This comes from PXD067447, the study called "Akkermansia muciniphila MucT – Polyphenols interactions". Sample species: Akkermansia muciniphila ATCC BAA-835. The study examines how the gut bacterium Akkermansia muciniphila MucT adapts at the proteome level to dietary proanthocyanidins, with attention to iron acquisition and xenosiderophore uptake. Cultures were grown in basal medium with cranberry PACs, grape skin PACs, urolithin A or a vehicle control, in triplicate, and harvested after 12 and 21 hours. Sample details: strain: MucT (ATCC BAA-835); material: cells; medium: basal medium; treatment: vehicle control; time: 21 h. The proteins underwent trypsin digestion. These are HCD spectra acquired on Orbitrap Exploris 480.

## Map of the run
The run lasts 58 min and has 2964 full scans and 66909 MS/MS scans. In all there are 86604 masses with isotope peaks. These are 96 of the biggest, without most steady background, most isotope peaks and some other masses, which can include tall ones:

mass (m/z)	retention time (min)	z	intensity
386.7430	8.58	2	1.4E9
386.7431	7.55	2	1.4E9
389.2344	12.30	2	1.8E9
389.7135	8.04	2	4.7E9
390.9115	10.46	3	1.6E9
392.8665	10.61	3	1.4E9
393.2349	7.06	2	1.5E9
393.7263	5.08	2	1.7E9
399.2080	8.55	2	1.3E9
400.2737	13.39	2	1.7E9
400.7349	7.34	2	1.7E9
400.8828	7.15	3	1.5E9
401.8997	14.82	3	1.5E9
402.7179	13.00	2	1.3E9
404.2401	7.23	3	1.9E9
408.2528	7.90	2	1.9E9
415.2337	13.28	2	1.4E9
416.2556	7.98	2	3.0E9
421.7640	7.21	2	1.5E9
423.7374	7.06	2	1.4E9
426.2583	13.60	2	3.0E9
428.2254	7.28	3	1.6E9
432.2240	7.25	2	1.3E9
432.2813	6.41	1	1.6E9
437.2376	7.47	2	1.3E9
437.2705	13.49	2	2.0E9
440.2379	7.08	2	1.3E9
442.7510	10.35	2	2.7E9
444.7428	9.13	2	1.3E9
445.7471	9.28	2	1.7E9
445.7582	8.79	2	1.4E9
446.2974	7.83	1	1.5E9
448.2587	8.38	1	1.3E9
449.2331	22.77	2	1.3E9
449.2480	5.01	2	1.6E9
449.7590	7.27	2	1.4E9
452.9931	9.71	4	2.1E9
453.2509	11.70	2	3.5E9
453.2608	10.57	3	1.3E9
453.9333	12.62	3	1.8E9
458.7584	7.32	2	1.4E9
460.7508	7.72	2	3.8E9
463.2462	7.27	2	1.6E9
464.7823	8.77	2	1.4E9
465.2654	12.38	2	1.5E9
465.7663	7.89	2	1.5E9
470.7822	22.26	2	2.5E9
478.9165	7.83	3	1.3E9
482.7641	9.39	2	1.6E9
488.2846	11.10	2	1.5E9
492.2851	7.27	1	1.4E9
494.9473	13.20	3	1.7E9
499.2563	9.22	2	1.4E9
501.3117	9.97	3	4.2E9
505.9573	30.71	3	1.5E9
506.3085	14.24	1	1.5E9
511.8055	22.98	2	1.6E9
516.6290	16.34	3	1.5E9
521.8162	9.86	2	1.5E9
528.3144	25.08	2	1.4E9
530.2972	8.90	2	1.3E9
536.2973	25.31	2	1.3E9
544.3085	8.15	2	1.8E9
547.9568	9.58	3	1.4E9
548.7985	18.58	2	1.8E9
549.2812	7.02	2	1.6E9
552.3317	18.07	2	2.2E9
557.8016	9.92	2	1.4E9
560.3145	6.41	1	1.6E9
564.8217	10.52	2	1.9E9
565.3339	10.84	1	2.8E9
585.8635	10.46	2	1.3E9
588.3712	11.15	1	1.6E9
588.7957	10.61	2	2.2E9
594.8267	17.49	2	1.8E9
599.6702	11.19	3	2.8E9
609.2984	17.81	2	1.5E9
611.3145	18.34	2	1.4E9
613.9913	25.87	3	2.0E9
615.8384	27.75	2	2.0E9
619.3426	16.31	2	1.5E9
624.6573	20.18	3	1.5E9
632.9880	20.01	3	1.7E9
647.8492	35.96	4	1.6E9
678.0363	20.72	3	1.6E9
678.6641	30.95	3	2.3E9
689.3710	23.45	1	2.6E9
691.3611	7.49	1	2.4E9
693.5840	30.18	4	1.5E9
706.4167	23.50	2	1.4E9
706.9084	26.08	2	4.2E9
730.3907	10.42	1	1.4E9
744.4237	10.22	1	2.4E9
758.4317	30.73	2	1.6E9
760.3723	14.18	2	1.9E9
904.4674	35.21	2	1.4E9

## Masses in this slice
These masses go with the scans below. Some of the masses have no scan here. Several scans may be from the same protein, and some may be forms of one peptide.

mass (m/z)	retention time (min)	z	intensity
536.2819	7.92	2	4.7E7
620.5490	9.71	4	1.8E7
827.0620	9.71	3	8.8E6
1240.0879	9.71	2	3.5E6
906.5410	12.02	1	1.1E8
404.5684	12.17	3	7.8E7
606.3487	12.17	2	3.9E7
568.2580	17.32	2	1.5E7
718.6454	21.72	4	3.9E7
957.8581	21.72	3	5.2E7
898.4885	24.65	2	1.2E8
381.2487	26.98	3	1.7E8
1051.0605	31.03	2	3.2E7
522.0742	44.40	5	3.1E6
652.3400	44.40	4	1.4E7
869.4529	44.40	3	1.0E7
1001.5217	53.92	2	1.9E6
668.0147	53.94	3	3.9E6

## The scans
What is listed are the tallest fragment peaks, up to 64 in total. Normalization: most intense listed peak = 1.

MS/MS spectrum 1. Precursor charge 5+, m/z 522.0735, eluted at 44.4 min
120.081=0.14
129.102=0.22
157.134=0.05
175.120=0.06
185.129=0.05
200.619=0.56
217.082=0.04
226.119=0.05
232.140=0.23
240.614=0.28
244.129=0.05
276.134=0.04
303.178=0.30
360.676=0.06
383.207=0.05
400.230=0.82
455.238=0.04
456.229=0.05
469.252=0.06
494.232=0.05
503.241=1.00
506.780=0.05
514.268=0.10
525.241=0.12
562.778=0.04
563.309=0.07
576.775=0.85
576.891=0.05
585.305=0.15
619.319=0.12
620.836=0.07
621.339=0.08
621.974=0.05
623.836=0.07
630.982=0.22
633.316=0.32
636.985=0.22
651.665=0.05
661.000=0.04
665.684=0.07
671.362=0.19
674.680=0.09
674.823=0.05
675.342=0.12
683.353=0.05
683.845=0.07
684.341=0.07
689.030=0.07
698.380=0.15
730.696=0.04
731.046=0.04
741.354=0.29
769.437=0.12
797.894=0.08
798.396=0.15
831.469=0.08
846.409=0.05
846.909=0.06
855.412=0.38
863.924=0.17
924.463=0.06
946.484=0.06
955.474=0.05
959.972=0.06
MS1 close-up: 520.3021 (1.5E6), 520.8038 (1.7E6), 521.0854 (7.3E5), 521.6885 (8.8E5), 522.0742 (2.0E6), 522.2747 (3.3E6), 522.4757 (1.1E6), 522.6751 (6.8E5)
Ion assignments: y1 at 175.120, y2 at 232.140, y3 at 303.178, y4 at 400.230, y4++ at 200.619, y5 at 514.268, y6 at 585.305, y8 at 769.437, y10++ at 506.780, y12++ at 620.836, y13++ at 671.362, b5++ at 360.676, b8++ at 503.241, b9++ at 576.775, b10++ at 633.316, b11++ at 683.845, b11+++ at 456.229, b12++ at 741.354, b13++ at 797.894, b14++ at 855.412, b16+++ at 636.985, b17+++ at 674.680, y4-NH3 at 383.207, b8-H2O++ at 494.232, b14-H2O++ at 846.409, int. AI-CO at 157.134, int. AI at 185.129, int. TD at 217.082, int. PAG at 226.119, int. DK at 244.129, immonium F at 120.081, y12++ 13C at 621.339, b11++ 13C at 684.341, b13++ 13C at 798.396, b14-H2O++ 13C at 846.909
Peptide: ERYRDLGDFITDLDKAIANPAGR - 99%
Protein: Serine/threonine protein kinase (Amuc_0196, B2UM91)

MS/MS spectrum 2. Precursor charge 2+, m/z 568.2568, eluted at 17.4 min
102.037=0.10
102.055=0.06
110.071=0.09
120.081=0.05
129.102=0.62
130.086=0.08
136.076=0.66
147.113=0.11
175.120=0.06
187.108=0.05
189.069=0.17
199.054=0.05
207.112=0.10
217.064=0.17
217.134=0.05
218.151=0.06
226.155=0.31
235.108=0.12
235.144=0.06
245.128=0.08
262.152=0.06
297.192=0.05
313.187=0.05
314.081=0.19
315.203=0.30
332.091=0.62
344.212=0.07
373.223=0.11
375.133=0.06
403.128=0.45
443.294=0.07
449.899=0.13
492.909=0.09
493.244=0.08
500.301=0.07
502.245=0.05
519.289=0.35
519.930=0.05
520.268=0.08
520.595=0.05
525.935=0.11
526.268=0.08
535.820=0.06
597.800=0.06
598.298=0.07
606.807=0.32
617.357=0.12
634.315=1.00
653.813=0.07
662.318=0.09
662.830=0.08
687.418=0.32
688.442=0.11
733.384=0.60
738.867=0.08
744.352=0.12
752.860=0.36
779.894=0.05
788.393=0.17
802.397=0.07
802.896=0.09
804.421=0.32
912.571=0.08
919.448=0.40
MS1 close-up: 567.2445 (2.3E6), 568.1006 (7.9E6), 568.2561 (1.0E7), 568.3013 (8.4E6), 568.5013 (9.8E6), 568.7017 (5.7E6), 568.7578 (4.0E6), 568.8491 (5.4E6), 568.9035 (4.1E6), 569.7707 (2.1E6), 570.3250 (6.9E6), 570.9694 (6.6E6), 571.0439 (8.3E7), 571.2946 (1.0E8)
Ion assignments: y1 at 175.120, y2 at 262.152, y5 at 519.289, y6 at 634.315, y7 at 733.384, y8 at 804.421, y9 at 919.448, b2 at 217.064, b3 at 332.091, b4 at 403.128, y2-NH3 at 245.128, b2-H2O at 199.054, b3-H2O at 314.081, a1 at 102.037, a2 at 189.069, a4 at 375.133, int. VS at 187.108
Peptide: (+26)-CSDAVDSAVSR - 85%
Protein: Serine/threonine protein kinase (Amuc_0196, B2UM91)

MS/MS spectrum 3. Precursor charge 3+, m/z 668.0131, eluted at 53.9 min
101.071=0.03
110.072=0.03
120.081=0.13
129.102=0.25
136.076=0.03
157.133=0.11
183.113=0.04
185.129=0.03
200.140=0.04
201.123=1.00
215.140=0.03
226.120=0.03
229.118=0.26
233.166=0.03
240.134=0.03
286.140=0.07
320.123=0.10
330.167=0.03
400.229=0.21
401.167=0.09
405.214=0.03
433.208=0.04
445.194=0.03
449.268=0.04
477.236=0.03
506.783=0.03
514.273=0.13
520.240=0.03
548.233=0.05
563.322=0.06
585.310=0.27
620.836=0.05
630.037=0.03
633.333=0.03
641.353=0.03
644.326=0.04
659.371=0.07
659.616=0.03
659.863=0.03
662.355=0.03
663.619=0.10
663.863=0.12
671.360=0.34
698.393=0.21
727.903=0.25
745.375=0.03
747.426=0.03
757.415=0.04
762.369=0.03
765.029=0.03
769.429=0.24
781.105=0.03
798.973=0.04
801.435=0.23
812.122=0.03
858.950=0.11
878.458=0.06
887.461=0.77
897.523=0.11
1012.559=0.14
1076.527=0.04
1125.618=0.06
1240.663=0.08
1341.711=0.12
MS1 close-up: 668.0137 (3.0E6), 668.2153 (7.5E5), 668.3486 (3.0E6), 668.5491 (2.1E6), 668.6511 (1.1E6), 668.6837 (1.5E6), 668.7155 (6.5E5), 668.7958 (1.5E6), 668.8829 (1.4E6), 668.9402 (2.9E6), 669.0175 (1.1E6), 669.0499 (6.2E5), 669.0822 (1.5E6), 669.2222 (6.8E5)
Compared with scan 1, the neutral mass is about 604.31 Da lighter. Shared peaks include that scan's y4, y5, y6, y8, y10++, y12++ and y13++.
Ion assignments: y4 at 400.229, y5 at 514.273, y6 at 585.310, y7 at 698.393, y8 at 769.429, y9 at 897.523, y9++ at 449.268, y10 at 1012.559, y10++ at 506.783, y11++ at 563.322, y12 at 1240.663, y12++ at 620.836, y13 at 1341.711, y13++ at 671.360, y14++ at 727.903, y15++ at 801.435, y16++ at 858.950, y17++ at 887.461, b2 at 229.118, b3 at 286.140, b4 at 401.167, b5 at 548.233, b7 at 762.369, y13-H2O++ at 662.355, y17-H2O++ at 878.458, a2 at 201.123, a5 at 520.240, int. AI-CO at 157.133, int. AI at 185.129, int. KA at 200.140, int. IT at 215.140, int. PAG at 226.120, int. GDF at 320.123, int. ITD at 330.167, int. LGDF at 433.208, int. TDLD at 445.194, int. DFIT at 477.236, immonium F at 120.081
Peptide: DLGDFITDLDKAIANPAGR - 99%
Protein: Serine/threonine protein kinase (Amuc_0196, B2UM91)

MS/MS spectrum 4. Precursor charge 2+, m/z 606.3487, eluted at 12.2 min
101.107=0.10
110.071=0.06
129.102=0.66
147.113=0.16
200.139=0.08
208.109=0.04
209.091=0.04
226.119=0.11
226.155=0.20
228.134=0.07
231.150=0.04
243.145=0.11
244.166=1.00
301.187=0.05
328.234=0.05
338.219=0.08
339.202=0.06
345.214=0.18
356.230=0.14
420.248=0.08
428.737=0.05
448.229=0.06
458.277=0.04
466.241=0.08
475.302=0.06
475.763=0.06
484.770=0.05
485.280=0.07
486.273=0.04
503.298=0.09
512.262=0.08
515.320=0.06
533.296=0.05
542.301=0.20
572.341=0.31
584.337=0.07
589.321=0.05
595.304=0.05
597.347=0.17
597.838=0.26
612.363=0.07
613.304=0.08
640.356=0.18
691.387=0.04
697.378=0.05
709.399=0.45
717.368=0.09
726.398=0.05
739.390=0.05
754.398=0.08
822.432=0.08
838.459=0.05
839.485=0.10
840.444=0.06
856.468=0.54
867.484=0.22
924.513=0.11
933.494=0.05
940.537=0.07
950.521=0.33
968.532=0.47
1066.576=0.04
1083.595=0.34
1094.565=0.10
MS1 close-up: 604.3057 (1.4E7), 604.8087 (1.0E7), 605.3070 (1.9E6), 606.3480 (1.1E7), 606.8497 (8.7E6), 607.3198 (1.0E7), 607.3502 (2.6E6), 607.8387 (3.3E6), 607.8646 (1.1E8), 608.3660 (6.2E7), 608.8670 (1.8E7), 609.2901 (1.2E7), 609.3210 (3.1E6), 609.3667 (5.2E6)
Ion assignments: y1 at 147.113, y2 at 244.166, y3 at 345.214, y5 at 515.320, y6 at 572.341, y7 at 709.399, y8 at 856.468, y8++ at 428.737, y9++ at 485.280, y10 at 1083.595, y10++ at 542.301, b2 at 243.145, b3 at 356.230, b4 at 503.298, b5 at 640.356, b6 at 697.378, b7 at 754.398, b8 at 867.484, b9 at 968.532, b9++ at 484.770, b10++ at 533.296, y1-H2O at 129.102, y2-H2O at 226.155, y7-H2O at 691.387, y8-H2O at 838.459, y10-NH3 at 1066.576, b2-NH3 at 226.119, b3-H2O at 338.219, b3-NH3 at 339.202, b4-NH3 at 486.273, b9-H2O at 950.521, b9-H2O++ at 475.763, a1 at 101.107, a3 at 328.234, a4 at 475.302, a5 at 612.363, a8 at 839.485, a9 at 940.537, parent-H2O++ at 597.347, parent-NH3++ at 597.838, int. NI-CO at 200.139, int. NI at 228.134, int. NIFH at 512.262, immonium H at 110.071
Peptide: KNIFHGGITPK - 99%
Protein: Serine/threonine protein kinase (Amuc_0196, B2UM91)

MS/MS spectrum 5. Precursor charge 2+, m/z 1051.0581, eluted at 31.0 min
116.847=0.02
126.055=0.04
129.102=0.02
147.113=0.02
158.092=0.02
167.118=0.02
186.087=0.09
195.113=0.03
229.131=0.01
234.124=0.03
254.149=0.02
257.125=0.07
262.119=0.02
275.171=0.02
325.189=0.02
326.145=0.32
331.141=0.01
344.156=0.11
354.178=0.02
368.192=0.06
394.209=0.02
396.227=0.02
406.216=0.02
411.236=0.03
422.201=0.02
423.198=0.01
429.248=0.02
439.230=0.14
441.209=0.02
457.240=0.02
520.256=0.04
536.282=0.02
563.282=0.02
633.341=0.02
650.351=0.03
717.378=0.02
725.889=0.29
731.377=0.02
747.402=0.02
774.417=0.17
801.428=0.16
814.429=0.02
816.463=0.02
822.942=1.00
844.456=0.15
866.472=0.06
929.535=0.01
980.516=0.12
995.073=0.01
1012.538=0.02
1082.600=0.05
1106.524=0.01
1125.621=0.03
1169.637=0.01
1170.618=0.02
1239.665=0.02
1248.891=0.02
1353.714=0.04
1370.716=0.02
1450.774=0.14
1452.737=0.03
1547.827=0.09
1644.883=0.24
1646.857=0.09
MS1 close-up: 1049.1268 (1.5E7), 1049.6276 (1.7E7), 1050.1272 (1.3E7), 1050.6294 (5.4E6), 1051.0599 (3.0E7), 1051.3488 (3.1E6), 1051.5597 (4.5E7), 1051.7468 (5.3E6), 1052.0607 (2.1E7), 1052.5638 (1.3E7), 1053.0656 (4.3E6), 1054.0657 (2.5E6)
Ion assignments: y1 at 147.113, y2 at 275.171, y3 at 406.216, y4 at 520.256, y5 at 633.341, y7 at 801.428, y10 at 1082.600, y11 at 1169.637, y13 at 1353.714, y14 at 1450.774, y14++ at 725.889, y15 at 1547.827, y15++ at 774.417, y16 at 1644.883, y16++ at 822.942, b2 at 186.087, b3 at 257.125, b4 at 344.156, b5 at 457.240, y1-H2O at 129.102, y14-NH3++ at 717.378, y16-NH3++ at 814.429, b4-H2O at 326.145, b5-H2O at 439.230, b6-H2O at 536.282, b8-NH3 at 731.377, a2 at 158.092, a3 at 229.131, a5 at 429.248, int. PP-CO at 167.118, int. PP at 195.113, int. PALN at 396.227, int. PPPPSS at 563.282
Peptide: NAASIPPPPSSPAIPALNMQK - 99%
Protein: Serine/threonine protein kinase (Amuc_0196, B2UM91)

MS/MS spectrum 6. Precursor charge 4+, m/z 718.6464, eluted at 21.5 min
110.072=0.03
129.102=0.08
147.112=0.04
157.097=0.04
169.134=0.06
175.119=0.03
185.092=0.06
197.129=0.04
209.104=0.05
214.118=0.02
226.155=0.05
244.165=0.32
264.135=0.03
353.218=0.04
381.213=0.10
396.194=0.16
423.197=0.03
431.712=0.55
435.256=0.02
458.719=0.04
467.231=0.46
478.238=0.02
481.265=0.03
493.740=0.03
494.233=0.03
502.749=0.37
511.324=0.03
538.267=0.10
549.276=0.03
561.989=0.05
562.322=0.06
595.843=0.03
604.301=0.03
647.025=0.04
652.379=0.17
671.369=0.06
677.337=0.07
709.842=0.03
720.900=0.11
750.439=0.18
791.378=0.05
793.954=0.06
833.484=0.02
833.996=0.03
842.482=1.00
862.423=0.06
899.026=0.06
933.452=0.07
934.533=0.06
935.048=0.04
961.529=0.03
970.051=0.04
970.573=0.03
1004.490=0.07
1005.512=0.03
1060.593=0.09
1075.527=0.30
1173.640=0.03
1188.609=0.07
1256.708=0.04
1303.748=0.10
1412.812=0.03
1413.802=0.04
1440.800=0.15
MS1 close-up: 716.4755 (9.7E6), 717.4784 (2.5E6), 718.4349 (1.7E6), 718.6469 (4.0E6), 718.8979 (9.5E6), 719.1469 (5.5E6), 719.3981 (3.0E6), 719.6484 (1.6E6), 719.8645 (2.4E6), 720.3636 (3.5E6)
Ion assignments: y1 at 147.112, y2 at 244.165, y5 at 511.324, y13 at 1303.748, y13++ at 652.379, y13+++ at 435.256, y15++ at 750.439, y16++ at 793.954, y17++ at 842.482, y17+++ at 561.989, y18++ at 899.026, y19++ at 934.533, y20++ at 970.051, b2 at 209.104, b5 at 478.238, b6 at 549.276, b7 at 677.337, b8 at 791.378, b8++ at 396.194, b9 at 862.423, b9++ at 431.712, b10 at 933.452, b10++ at 467.231, b11 at 1004.490, b11++ at 502.749, b12 at 1075.527, b12++ at 538.267, b13 at 1188.609, y1-H2O at 129.102, y2-H2O at 226.155, b9-NH3++ at 423.197, b10-NH3++ at 458.719, b11-H2O++ at 493.740, b11-NH3++ at 494.233, int. PS-CO at 157.097, int. PV-CO at 169.134, int. PS at 185.092, int. PV at 197.129, int. AAA at 214.118, int. AAIP at 353.218, int. PSPV at 381.213, immonium H at 110.072, y17+++ 13C at 562.322
Peptide: HAPATAQNAAAAIPSPVPATRPAQAPAVPK - 99%
Protein: Serine/threonine protein kinase (Amuc_0196, B2UM91)

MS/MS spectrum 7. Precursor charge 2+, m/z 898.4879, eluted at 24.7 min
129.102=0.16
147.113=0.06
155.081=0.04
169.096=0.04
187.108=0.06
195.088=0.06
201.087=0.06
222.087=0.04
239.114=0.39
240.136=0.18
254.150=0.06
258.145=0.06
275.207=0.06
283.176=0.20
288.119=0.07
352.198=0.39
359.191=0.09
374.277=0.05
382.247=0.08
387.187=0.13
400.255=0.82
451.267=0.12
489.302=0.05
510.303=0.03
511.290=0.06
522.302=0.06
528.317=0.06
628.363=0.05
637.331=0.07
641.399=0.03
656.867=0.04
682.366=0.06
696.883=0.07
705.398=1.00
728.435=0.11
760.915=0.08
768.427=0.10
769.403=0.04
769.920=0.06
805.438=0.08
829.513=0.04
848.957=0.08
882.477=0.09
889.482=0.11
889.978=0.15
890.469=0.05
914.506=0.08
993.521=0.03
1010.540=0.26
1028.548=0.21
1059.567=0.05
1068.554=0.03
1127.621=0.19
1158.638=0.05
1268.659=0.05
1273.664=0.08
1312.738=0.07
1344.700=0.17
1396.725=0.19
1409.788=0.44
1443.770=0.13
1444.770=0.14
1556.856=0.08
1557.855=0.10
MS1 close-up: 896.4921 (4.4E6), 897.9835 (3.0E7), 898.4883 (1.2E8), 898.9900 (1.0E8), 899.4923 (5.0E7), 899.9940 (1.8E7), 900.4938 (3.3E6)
Ion assignments: y1 at 147.113, y4 at 400.255, y5 at 528.317, y6 at 641.399, y7 at 728.435, y8 at 914.506, y9 at 1028.548, y10 at 1127.621, y11++ at 628.363, y12 at 1312.738, y12++ at 656.867, y13 at 1409.788, y13++ at 705.398, y14++ at 769.920, y15++ at 805.438, y16++ at 848.957, b2 at 187.108, b3 at 258.145, b4 at 387.187, b8 at 768.427, b9 at 882.477, b10 at 1068.554, b12 at 1268.659, b13 at 1396.725, y1-H2O at 129.102, y4-H2O at 382.247, y5-NH3 at 511.290, y9-H2O at 1010.540, y13-NH3++ at 696.883, y14-H2O++ at 760.915, b2-H2O at 169.096, b3-H2O at 240.136, a4 at 359.191, parent-H2O++ at 889.482, parent-NH3++ at 889.978, int. PG at 155.081, int. AE at 201.087, int. PGV at 254.150, int. PGK at 283.176, int. SAE at 288.119, int. PGKVNW at 682.366
Peptide: VSAEPGKVNWSLQPGVK - 99%
Protein: Serine/threonine protein kinase (Amuc_0196, B2UM91)

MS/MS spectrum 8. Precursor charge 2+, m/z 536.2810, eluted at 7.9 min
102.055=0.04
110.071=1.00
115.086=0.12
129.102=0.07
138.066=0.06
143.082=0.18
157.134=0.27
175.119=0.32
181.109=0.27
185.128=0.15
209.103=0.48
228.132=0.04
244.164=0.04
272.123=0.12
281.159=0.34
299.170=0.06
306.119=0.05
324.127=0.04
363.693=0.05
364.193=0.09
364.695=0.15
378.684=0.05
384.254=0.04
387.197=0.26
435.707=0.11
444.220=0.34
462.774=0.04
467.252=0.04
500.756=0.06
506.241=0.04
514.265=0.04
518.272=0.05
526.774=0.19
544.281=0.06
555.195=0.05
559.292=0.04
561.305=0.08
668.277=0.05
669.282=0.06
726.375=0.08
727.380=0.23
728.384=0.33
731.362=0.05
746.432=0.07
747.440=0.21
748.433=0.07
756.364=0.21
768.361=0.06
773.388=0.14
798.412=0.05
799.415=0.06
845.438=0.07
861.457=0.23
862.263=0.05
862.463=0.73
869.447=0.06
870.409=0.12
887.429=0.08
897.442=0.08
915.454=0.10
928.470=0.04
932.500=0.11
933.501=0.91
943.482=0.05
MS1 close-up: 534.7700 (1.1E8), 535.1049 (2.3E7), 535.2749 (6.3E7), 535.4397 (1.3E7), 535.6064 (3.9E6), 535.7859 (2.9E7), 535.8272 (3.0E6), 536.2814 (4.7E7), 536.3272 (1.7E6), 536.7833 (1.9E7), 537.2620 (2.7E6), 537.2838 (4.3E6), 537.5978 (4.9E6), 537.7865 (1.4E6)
Ion assignments: y1 at 175.119, y4 at 561.305, y4++ at 281.159, y6 at 773.388, y6++ at 387.197, y7 at 887.429, y7++ at 444.220, y8++ at 500.756, b2 at 185.128, b3 at 299.170, b8 at 897.442, y4-NH3 at 544.281, y6-NH3 at 756.364, y6-NH3++ at 378.684, y7-NH3 at 870.409, y7-NH3++ at 435.707, a2 at 157.134, a8 at 869.447, immonium E at 102.055
Peptide: AINPDTRER - 99%
Protein: Serine/threonine protein kinase (Amuc_0196, B2UM91)

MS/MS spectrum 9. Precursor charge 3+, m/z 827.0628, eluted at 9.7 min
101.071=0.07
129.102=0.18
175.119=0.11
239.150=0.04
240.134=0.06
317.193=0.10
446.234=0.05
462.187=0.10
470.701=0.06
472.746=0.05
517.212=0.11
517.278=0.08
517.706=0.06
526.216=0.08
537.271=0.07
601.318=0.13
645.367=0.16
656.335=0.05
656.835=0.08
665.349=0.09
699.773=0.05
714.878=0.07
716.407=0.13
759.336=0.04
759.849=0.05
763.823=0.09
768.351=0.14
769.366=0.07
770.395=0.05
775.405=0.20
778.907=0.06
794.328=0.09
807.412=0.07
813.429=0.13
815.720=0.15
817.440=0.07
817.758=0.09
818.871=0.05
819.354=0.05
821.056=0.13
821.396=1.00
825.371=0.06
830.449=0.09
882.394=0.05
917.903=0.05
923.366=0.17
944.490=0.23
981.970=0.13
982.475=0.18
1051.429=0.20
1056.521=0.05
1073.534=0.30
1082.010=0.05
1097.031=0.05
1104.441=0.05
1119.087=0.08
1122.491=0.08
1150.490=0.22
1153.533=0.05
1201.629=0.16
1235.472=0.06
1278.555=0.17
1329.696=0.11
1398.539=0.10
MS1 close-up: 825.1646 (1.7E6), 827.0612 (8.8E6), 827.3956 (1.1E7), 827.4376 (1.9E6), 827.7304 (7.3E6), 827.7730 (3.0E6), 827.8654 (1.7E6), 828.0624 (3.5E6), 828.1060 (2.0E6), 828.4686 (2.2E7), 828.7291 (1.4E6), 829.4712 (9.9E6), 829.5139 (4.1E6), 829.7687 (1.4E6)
Ion assignments: y1 at 175.119, y3 at 317.193, y4 at 446.234, y5 at 517.278, y6 at 645.367, y7 at 716.407, y8 at 830.449, y9 at 944.490, y9++ at 472.746, y10 at 1073.534, y10++ at 537.271, y11 at 1201.629, y11++ at 601.318, y12 at 1329.696, y12++ at 665.349, y13++ at 714.878, y14++ at 778.907, b4 at 517.212, b6 at 794.328, b7 at 923.366, b7++ at 462.187, b8 at 1051.429, b8++ at 526.216, b9 at 1150.490, b10 at 1278.555, b12++ at 768.351, b13++ at 825.371, b14++ at 882.394, b15++ at 917.903, b16++ at 981.970, b18++ at 1082.010, y8-NH3 at 813.429, y10-NH3 at 1056.521, y12-H2O++ at 656.335, y12-NH3++ at 656.835, y14-NH3++ at 770.395, b8-NH3++ at 517.706, b12-H2O++ at 759.336, b12-NH3++ at 759.849, parent-H2O+++ at 821.056, parent-NH3+++ at 821.396, immonium Q at 101.071, b16++ 13C at 982.475
Peptide: MRNDYNEQVQKENNAKAEAAR - 99%
Protein: Serine/threonine protein kinase (Amuc_0196, B2UM91)

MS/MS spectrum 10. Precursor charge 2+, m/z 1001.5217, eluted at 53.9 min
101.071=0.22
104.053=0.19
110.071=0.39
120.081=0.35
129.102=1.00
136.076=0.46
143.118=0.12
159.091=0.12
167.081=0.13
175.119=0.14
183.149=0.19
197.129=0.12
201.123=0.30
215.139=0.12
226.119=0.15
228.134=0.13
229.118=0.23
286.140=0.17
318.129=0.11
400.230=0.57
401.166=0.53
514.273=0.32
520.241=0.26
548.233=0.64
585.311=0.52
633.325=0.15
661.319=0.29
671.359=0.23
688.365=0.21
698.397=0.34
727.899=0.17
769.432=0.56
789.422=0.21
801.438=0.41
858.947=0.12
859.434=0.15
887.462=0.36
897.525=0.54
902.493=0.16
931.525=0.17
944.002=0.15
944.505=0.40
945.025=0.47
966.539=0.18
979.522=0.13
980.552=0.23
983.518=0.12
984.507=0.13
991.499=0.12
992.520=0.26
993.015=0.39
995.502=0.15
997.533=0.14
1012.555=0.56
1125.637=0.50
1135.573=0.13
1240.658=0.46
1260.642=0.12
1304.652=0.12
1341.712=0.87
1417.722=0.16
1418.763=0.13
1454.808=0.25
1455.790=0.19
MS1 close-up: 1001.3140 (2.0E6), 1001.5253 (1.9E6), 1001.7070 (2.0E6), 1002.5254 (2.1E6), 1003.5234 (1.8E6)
The same neutral mass as scan 3, at another charge and at about the same time. Recurring here: scan 3's y10, y12, y13, y13++, y14++, y15++, y16++ and y17++.
Ion assignments: y1 at 175.119, y4 at 400.230, y5 at 514.273, y6 at 585.311, y7 at 698.397, y8 at 769.432, y9 at 897.525, y10 at 1012.555, y11 at 1125.637, y12 at 1240.658, y13 at 1341.712, y13++ at 671.359, y14 at 1454.808, y14++ at 727.899, y15++ at 801.438, y16++ at 858.947, y17++ at 887.462, y18++ at 944.002, b2 at 229.118, b3 at 286.140, b4 at 401.166, b5 at 548.233, b6 at 661.319, b13 at 1417.722, a2 at 201.123, a5 at 520.241, a6 at 633.325, int. IT-H2O at 197.129, int. IT at 215.139, int. PAG at 226.119, immonium F at 120.081
Peptide: DLGDFITDLDKAIANPAGR - 99%
Protein: Serine/threonine protein kinase (Amuc_0196, B2UM91)

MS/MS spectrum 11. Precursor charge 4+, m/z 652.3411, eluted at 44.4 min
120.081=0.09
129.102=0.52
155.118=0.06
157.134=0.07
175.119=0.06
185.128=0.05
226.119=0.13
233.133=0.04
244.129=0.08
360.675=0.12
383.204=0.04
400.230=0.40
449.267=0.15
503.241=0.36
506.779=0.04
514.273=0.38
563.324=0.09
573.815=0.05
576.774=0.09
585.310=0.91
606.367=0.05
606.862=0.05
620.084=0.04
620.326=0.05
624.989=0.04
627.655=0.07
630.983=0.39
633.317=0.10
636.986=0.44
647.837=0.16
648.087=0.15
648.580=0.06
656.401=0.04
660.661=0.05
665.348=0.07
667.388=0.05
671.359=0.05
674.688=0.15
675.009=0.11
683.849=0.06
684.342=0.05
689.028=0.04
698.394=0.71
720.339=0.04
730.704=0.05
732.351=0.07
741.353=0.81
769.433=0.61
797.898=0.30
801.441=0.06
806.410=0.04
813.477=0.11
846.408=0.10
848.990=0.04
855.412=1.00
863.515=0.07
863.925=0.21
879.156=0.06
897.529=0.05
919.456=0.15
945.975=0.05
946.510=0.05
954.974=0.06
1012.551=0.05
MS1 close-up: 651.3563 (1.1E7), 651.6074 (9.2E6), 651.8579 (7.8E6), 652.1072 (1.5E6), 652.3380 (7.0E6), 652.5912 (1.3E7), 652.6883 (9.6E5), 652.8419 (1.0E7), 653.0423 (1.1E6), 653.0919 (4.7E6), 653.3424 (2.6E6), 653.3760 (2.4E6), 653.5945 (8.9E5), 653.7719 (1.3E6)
The same neutral mass as scan 1, at another charge and at about the same time. The peaks in common include scan 1's b17+++, y1, y4, y5, y6, y8, y10++ and y13++.
Ion assignments: y1 at 175.119, y4 at 400.230, y5 at 514.273, y6 at 585.310, y7 at 698.394, y8 at 769.433, y9 at 897.529, y9++ at 449.267, y10 at 1012.551, y10++ at 506.779, y11++ at 563.324, y13++ at 671.359, y15++ at 801.441, b5 at 720.339, b5++ at 360.675, b8++ at 503.241, b9++ at 576.774, b10++ at 633.317, b12++ at 741.353, b13++ at 797.898, b14++ at 855.412, b15++ at 919.456, b16++ at 954.974, b16+++ at 636.986, b17+++ at 674.688, y4-NH3 at 383.204, b12-H2O++ at 732.351, b14-H2O++ at 846.408, b16-H2O++ at 945.975, parent-H2O++++ at 647.837, parent-NH3++++ at 648.087, int. AI-CO at 157.134, int. AI at 185.128, int. PAG at 226.119, int. DK at 244.129, immonium F at 120.081
Peptide: ERYRDLGDFITDLDKAIANPAGR - 99%
Protein: Serine/threonine protein kinase (Amuc_0196, B2UM91)

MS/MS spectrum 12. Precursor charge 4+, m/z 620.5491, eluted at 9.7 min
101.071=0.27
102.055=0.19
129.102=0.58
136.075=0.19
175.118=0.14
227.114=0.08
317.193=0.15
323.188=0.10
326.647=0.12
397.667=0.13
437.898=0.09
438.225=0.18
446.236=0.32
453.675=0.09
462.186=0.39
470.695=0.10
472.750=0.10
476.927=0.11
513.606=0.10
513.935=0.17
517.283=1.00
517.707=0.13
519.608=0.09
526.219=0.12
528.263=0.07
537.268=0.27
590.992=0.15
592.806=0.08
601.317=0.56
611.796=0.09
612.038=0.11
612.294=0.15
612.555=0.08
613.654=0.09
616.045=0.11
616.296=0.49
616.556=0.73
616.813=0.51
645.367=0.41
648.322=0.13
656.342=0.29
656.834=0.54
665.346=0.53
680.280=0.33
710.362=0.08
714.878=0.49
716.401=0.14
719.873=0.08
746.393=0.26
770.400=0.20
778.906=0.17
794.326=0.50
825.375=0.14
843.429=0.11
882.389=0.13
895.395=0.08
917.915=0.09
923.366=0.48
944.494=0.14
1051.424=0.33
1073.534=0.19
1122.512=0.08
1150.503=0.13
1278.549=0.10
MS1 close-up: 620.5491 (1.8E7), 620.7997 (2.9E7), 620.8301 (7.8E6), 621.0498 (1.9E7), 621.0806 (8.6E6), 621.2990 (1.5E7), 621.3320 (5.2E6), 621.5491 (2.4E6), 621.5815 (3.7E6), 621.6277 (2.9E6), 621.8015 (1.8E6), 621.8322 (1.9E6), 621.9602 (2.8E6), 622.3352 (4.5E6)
Same neutral mass as scan 9, at another charge and at about the same time. Shared peaks include scan 9's y9, y9++, y10, y10++, y11++, y12++, y13++ and y14++.
Ion assignments: y1 at 175.118, y3 at 317.193, y4 at 446.236, y6 at 645.367, y6++ at 323.188, y7 at 716.401, y9 at 944.494, y9++ at 472.750, y10 at 1073.534, y10++ at 537.268, y11++ at 601.317, y12++ at 665.346, y13++ at 714.878, y13+++ at 476.927, y14++ at 778.906, y14+++ at 519.608, y15++ at 843.429, b5 at 680.280, b6 at 794.326, b6++ at 397.667, b7 at 923.366, b7++ at 462.186, b8 at 1051.424, b8++ at 526.219, b9 at 1150.503, b10 at 1278.549, b13++ at 825.375, b14++ at 882.389, b15++ at 917.915, y10-H2O++ at 528.263, y11-NH3++ at 592.806, y12-H2O++ at 656.342, y12-NH3++ at 656.834, y14-NH3++ at 770.400, b7-NH3++ at 453.675, b8-NH3++ at 517.707, parent-H2O++++ at 616.045, parent-NH3++++ at 616.296, immonium Q at 101.071, immonium E at 102.055, immonium Y at 136.075
Peptide: MRNDYNEQVQKENNAKAEAAR - 99%
Protein: Serine/threonine protein kinase (Amuc_0196, B2UM91)

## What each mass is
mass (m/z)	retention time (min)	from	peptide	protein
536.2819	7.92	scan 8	AINPDTRER	Serine/threonine protein kinase (B2UM91)
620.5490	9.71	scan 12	MRNDYNEQVQKENNAKAEAAR	Serine/threonine protein kinase (B2UM91)
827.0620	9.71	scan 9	MRNDYNEQVQKENNAKAEAAR	Serine/threonine protein kinase (B2UM91)
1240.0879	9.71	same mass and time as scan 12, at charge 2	MRNDYNEQVQKENNAKAEAAR	Serine/threonine protein kinase (B2UM91)
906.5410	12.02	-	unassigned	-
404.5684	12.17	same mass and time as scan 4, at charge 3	KNIFHGGITPK	Serine/threonine protein kinase (B2UM91)
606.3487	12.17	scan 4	KNIFHGGITPK	Serine/threonine protein kinase (B2UM91)
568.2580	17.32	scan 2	(+26)-CSDAVDSAVSR	Serine/threonine protein kinase (B2UM91)
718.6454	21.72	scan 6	HAPATAQNAAAAIPSPVPATRPAQAPAVPK	Serine/threonine protein kinase (B2UM91)
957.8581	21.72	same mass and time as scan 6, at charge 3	HAPATAQNAAAAIPSPVPATRPAQAPAVPK	Serine/threonine protein kinase (B2UM91)
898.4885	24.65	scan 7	VSAEPGKVNWSLQPGVK	Serine/threonine protein kinase (B2UM91)
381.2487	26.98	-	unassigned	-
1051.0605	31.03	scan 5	NAASIPPPPSSPAIPALNMQK	Serine/threonine protein kinase (B2UM91)
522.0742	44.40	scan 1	ERYRDLGDFITDLDKAIANPAGR	Serine/threonine protein kinase (B2UM91)
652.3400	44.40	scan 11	ERYRDLGDFITDLDKAIANPAGR	Serine/threonine protein kinase (B2UM91)
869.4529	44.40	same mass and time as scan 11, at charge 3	ERYRDLGDFITDLDKAIANPAGR	Serine/threonine protein kinase (B2UM91)
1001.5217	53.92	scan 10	DLGDFITDLDKAIANPAGR	Serine/threonine protein kinase (B2UM91)
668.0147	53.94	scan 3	DLGDFITDLDKAIANPAGR	Serine/threonine protein kinase (B2UM91)

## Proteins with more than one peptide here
- Scans 1, 2, 3, 4, 5, 6, 7, 8, 9, 10, 11 and 12: 9 peptides of Serine/threonine protein kinase (Amuc_0196, B2UM91). These scans cover residues 135-145, 224-285, 318-338 and 347-393 of its 547 residues.